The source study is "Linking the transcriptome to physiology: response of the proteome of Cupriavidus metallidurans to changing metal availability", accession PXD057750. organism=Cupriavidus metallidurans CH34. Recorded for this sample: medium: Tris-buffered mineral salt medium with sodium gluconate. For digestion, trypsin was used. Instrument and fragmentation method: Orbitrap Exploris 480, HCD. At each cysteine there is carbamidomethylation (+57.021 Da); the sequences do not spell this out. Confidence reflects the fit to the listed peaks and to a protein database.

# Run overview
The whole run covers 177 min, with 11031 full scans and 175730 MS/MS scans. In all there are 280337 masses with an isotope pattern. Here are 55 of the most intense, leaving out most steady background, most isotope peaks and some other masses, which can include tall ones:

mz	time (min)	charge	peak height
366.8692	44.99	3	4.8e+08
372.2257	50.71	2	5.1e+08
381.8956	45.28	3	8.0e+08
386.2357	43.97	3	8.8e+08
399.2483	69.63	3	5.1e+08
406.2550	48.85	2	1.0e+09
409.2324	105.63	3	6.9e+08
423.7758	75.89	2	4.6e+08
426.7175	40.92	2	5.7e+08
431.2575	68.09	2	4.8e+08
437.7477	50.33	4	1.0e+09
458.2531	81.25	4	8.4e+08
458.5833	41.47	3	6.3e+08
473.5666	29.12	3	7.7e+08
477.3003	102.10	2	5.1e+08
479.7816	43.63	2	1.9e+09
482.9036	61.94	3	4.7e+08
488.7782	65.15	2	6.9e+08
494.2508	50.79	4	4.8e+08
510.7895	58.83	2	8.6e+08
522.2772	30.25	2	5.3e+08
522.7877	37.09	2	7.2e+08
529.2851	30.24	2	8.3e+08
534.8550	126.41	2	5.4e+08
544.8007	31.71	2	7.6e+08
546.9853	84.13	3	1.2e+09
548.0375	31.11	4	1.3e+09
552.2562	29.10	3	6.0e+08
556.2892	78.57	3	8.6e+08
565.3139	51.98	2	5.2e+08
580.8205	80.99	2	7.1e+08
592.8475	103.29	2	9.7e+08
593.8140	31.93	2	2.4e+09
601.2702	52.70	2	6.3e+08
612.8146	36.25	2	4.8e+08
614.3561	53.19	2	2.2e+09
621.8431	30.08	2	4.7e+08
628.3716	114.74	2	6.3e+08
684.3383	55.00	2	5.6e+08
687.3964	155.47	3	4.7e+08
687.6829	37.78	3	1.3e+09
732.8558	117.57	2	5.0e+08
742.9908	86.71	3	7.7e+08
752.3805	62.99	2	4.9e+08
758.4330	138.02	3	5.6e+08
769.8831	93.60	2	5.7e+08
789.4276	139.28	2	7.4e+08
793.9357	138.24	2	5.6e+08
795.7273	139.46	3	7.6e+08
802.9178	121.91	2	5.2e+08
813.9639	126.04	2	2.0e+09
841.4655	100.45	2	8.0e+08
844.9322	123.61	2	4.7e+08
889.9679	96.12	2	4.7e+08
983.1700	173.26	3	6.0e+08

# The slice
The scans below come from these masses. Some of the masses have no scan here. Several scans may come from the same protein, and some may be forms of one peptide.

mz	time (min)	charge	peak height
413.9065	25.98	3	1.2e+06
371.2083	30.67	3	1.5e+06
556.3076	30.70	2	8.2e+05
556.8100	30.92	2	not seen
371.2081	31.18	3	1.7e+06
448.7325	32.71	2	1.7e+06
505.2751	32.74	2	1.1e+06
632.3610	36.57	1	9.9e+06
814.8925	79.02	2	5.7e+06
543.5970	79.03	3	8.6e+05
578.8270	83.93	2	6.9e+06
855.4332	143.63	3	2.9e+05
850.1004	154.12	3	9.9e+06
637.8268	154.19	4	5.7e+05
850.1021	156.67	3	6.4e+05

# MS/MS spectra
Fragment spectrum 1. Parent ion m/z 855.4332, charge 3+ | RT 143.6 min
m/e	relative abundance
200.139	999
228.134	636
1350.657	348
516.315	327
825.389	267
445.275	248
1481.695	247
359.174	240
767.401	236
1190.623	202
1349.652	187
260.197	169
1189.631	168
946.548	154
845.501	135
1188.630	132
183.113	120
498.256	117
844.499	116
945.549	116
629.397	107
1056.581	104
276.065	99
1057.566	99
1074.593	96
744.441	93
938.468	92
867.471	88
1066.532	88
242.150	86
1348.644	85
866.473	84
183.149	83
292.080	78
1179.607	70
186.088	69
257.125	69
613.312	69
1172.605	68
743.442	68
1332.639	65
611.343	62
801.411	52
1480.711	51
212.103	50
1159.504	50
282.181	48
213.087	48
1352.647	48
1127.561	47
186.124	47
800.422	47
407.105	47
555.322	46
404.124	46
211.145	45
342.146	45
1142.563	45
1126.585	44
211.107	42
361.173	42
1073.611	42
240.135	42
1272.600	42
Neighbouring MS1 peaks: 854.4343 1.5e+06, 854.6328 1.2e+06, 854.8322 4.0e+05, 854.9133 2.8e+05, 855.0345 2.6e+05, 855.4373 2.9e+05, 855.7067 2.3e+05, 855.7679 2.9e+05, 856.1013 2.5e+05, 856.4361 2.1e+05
Possible peptides: {"GAVGADALM[Oxidation]GDGAGILIQIPDQFYR": "probable, 90%"}
Annotated peaks:
  200.139 a3
  228.134 b3
  825.389 y6
  938.468 y7
  1066.532 y8
  242.150 internal AGI
  1179.607 y9
  186.088 internal GAG
  613.312 y4
  1159.504 b14
  1272.600 b15

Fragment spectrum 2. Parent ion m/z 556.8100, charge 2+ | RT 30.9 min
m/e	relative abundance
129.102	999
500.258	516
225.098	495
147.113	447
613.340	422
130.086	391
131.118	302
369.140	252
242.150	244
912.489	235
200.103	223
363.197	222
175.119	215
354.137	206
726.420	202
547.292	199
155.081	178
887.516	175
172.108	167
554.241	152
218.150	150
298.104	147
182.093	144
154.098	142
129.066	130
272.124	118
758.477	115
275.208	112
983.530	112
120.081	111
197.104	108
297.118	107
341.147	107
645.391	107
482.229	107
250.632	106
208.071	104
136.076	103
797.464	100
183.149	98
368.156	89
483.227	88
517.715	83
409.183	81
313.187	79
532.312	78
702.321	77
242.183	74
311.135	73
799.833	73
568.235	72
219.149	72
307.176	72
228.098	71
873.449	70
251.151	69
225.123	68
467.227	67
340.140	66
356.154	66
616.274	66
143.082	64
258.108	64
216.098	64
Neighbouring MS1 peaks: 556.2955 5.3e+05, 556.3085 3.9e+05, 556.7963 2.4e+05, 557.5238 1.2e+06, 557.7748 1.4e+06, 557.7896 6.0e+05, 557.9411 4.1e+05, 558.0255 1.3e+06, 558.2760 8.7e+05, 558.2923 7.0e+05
Possible peptides: {"SHEIISQGLK selected as M+1": "confident, 99%"}
Annotated peaks:
  129.102 y1-H2O
  225.098 b2
  147.113 y1
  130.086 y1-NH3
  354.137 b3
  887.516 y8
  758.477 y7
  197.104 a2
  645.391 y6
  532.312 y5
  467.227 b4

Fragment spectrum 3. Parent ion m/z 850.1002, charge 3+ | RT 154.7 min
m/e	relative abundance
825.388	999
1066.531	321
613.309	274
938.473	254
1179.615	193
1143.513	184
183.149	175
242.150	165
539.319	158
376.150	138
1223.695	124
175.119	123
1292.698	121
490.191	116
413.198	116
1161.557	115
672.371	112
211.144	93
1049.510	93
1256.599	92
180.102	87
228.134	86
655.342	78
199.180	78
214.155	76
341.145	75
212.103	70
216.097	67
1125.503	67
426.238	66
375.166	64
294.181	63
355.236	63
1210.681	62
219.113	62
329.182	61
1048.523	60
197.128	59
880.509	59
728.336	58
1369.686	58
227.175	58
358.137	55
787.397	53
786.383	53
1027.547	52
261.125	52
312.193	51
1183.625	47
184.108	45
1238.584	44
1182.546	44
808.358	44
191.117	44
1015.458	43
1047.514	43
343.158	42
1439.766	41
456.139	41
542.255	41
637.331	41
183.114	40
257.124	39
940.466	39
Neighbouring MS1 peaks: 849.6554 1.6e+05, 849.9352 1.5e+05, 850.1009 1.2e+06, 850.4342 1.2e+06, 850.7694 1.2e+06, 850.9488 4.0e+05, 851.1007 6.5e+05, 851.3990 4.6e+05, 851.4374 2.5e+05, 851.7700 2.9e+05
Against scan 1, the neutral mass is about 16.00 Da lighter. The peaks in common include scan 1's b3, y4, y6, y7, y8 and y9. Shifted by that mass: scan 1's b14 to 1143.513, b15 to 1256.599.
Possible peptides: {"GAVGADALMGDGAGILIQIPDQFYR": "confident, 99%"}
Annotated peaks:
  825.388 y6
  1066.531 y8
  613.309 y4
  938.473 y7
  1179.615 y9
  1143.513 b14
  183.149 internal IP-CO
  242.150 internal IQ
  175.119 y1
  1292.698 y10
  413.198 y6++
  211.144 internal IP
  1049.510 y8-NH3
  1256.599 b15
  228.134 b3
  655.342 b8
  199.180 internal IL-CO
  214.155 internal IQ-CO
  341.145 internal PDQ
  1125.503 b14-H2O
  355.236 internal LIQ
  1048.523 y8-H2O
  728.336 y5
  1369.686 b16
  227.175 internal IL
  786.383 b9
  1238.584 b15-H2O
  808.358 y6-NH3
  1015.458 b12
  343.158 internal VGAD
  542.255 b7
  637.331 b8-H2O

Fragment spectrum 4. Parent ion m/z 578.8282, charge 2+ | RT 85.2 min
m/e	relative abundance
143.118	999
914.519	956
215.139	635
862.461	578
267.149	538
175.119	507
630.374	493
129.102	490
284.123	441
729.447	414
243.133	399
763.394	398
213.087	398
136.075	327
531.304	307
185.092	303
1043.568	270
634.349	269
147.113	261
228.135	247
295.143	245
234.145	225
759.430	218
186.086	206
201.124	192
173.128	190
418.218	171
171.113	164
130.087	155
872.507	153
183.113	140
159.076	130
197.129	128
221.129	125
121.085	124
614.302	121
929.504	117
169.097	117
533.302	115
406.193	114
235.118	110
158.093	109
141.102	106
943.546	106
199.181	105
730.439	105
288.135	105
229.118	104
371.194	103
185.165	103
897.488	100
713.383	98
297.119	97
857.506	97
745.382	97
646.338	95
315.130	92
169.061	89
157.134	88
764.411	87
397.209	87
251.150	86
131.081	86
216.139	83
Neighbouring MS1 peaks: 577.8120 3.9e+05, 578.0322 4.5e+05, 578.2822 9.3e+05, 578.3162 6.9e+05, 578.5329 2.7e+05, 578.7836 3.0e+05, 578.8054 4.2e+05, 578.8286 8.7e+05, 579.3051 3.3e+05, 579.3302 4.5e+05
Possible peptides: {"LEGQVVLGWR": "confident, 99%"}
Annotated peaks:
  914.519 y8
  215.139 a2
  175.119 y1
  630.374 y5
  729.447 y6
  243.133 b2
  531.304 y4
  1043.568 y9
  418.218 y3
  158.093 y1-NH3
  897.488 y8-NH3
  297.119 internal EGQ-H2O
  857.506 y7
  315.130 internal EGQ

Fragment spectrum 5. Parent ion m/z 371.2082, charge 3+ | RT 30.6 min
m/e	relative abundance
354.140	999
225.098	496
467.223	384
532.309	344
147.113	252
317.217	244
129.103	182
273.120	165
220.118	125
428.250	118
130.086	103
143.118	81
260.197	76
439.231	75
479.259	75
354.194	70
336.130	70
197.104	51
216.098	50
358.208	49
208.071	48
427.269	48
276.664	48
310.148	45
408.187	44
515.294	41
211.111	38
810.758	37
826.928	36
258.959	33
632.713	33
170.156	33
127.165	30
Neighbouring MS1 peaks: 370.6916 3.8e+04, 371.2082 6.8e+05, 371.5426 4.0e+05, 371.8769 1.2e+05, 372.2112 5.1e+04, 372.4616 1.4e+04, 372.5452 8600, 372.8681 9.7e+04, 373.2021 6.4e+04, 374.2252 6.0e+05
Possible peptides: {"SHEIISQGLK": "confident, 99%"}
Annotated peaks:
  354.140 b3
  225.098 b2
  467.223 b4
  532.309 y5
  147.113 y1
  317.217 y3
  129.103 y1-H2O
  273.120 internal SQG
  428.250 y4-NH3
  130.086 y1-NH3
  260.197 y2
  439.231 a4
  336.130 b3-H2O
  197.104 a2
  216.098 internal SQ
  427.269 y4-H2O

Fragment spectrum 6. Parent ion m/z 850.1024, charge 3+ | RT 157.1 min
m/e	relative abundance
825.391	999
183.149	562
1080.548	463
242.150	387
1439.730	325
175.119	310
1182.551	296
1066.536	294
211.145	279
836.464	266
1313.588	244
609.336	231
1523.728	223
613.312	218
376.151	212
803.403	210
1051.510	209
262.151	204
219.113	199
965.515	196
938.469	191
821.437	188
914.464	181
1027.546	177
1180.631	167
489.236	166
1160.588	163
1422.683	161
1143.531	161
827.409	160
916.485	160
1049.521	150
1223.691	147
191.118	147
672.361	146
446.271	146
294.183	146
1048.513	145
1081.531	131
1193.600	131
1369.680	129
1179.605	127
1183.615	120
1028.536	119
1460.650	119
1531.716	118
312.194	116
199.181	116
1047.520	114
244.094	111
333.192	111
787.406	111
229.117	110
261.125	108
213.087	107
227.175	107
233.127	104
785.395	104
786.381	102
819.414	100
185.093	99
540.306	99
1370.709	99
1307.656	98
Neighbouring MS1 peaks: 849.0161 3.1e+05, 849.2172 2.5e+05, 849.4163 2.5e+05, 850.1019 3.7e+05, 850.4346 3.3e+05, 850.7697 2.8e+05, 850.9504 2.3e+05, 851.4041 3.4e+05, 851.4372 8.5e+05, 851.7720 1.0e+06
Same precursor as scan 3, but 2 min later. Shared peaks include that scan's b14, b16, y1, y4, y6, y7, y8 and y9.
Possible peptides: {"GAVGADALMGDGAGILIQIPDQFYR": "probable, 90%"}
Annotated peaks:
  825.391 y6
  242.150 internal AGI
  175.119 y1
  1066.536 y8
  613.312 y4
  938.469 y7
  1143.531 b14
  1049.521 y8-NH3
  1048.513 y8-H2O
  1369.680 b16
  1179.605 y9
  244.094 internal GAD
  786.381 b9

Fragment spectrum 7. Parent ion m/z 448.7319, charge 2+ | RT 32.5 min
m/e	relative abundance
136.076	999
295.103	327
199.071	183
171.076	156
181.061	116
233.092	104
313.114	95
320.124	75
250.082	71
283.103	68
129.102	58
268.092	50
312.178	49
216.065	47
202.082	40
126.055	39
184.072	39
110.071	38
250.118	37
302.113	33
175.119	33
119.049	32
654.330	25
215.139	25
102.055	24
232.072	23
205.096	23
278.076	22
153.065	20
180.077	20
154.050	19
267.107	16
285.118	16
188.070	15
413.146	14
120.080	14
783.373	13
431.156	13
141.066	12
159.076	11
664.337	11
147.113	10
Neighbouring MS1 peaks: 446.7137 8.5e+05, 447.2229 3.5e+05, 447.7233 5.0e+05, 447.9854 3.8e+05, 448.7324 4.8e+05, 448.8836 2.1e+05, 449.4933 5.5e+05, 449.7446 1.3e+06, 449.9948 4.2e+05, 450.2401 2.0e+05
Possible peptides: {"LENLDHR": "likely, 65%"}
Annotated peaks:
  312.178 y2
  110.071 immonium H
  175.119 y1
  654.330 y5
  215.139 a2
  102.055 immonium E
  783.373 y6

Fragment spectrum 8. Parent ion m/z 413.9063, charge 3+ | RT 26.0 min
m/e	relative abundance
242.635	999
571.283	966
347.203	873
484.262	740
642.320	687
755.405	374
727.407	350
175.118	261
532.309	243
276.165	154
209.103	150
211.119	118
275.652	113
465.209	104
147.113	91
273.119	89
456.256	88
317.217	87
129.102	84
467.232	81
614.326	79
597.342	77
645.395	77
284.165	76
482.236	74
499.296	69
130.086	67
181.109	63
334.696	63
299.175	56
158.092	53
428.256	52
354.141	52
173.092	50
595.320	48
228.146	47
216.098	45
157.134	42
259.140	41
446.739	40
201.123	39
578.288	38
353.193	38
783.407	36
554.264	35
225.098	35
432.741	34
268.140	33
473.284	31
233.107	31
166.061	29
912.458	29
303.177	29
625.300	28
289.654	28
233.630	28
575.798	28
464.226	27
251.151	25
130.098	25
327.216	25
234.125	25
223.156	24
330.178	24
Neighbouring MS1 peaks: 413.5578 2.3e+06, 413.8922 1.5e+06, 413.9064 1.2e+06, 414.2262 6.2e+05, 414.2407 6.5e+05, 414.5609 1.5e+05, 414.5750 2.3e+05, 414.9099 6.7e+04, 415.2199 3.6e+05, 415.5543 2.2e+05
Relative to scan 5, this peptide measures about 128.09 Da heavier. Recurring here: scan 5's y1, y3 and y5. Shifted by that mass: scan 5's b2 to 353.193 (b3 here), b3 to 482.236 (b4 here), b4 to 595.320 (b5 here).
Possible peptides: {"KSHEIISQGLK": "probable, 90%"}
Annotated peaks:
  532.309 y5
  465.209 b4-NH3
  147.113 y1
  317.217 y3
  129.102 y1-H2O
  645.395 y6
  482.236 b4
  130.086 y1-NH3
  595.320 b5
  578.288 b5-NH3
  353.193 b3
  233.107 b4-NH3++
  289.654 b5-NH3++
  464.226 b4-H2O

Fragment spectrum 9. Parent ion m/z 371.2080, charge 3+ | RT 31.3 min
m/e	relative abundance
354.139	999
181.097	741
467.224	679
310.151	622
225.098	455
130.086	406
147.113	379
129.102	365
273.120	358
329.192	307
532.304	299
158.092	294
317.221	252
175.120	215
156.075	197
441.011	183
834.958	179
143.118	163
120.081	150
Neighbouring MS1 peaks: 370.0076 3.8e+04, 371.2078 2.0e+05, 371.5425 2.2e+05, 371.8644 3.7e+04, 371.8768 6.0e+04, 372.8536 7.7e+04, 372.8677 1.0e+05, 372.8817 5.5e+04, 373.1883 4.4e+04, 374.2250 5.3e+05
The same precursor as scan 5. The peaks in common include scan 5's b2, b3, b4, y1, y3 and y5.
Possible peptides: {"SHEIISQGLK": "confident, 99%"}
Annotated peaks:
  354.139 b3
  467.224 b4
  225.098 b2
  130.086 y1-NH3
  147.113 y1
  129.102 y1-H2O
  273.120 internal SQG
  532.304 y5
  317.221 y3

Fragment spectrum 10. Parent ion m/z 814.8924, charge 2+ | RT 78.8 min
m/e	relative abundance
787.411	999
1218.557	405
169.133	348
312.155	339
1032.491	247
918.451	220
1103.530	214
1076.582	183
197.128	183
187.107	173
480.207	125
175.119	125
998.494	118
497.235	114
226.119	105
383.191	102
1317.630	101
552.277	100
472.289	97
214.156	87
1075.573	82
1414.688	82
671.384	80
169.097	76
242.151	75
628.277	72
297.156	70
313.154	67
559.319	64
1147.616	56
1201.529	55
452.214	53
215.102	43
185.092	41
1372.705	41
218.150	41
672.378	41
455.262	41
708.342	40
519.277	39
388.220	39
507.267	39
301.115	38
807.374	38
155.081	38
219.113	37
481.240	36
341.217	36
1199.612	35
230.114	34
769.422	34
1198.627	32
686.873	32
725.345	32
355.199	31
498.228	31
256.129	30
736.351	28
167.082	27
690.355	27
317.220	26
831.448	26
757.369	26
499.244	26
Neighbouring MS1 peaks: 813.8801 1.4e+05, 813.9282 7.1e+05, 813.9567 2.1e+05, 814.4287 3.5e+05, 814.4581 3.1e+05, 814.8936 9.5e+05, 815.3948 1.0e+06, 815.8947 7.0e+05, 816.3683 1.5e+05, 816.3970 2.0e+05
Possible peptides: {"DVPVDANMPMSPTVR": "confident, 99%"}
Annotated peaks:
  787.411 y7
  1218.557 y11
  169.133 internal VP-CO
  312.155 b3
  1032.491 y9
  918.451 y8
  1103.530 y10
  197.128 internal VP
  187.107 a2
  175.119 y1
  497.235 internal PVDAN
  383.191 internal PVDA
  1317.630 y12
  552.277 y10++
  472.289 y4
  1414.688 y13
  628.277 internal PVDANM
  559.319 y5
  1201.529 y11-NH3
  215.102 b2
  185.092 internal SP
  455.262 y4-NH3
  301.115 internal DAN
  167.082 internal SP-H2O
  690.355 y6
  757.369 y14++

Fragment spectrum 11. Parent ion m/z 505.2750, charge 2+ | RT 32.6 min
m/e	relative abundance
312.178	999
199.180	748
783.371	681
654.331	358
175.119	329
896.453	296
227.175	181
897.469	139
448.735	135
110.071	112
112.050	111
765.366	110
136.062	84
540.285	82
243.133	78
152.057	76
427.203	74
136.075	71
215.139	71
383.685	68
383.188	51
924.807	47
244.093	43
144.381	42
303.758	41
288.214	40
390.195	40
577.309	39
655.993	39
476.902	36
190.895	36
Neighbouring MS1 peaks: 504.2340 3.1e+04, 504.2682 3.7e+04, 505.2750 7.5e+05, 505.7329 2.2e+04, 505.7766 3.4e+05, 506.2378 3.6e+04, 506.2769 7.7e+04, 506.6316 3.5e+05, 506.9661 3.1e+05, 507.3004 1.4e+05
Possible peptides: {"ILENLDHR": "confident, 99%"}
Annotated peaks:
  312.178 y2
  199.180 a2
  783.371 y6
  654.331 y5
  175.119 y1
  896.453 y7
  227.175 b2
  448.735 y7++
  110.071 immonium H
  765.366 y6-H2O
  540.285 y4
  243.133 internal LE
  427.203 y3
  215.139 internal LE-CO
  383.188 y6-H2O++
  244.093 internal EN

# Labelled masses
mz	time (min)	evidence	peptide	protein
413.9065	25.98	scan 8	KSHEIISQGLK	gltB
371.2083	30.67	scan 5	SHEIISQGLK	gltB
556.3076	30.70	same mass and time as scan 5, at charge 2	SHEIISQGLK	gltB
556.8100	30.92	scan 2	SHEIISQGLK selected as M+1	gltB
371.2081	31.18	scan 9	SHEIISQGLK	gltB
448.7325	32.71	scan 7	LENLDHR (uncertain)	gltB, if the peptide is right
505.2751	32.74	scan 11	ILENLDHR	gltB
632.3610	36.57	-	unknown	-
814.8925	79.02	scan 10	DVPVDANMPMSPTVR	gltB
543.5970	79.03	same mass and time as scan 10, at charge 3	DVPVDANMPMSPTVR	gltB
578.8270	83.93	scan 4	LEGQVVLGWR	gltB
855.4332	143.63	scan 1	GAVGADALM[Oxidation]GDGAGILIQIPDQFYR	gltB
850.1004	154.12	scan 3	GAVGADALMGDGAGILIQIPDQFYR	gltB
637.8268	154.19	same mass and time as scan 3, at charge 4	GAVGADALMGDGAGILIQIPDQFYR	gltB
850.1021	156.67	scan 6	GAVGADALMGDGAGILIQIPDQFYR	gltB

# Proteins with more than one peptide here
- Scans 1, 2, 3, 4, 5, 6, 8, 9, 10 and 11: 6 peptides of Glutamate synthase [NADPH] large chain (gltB, Q1LI91). These scans cover residues 85-128 and 171-195 of its 1631 residues. Scan 7 may belong here too.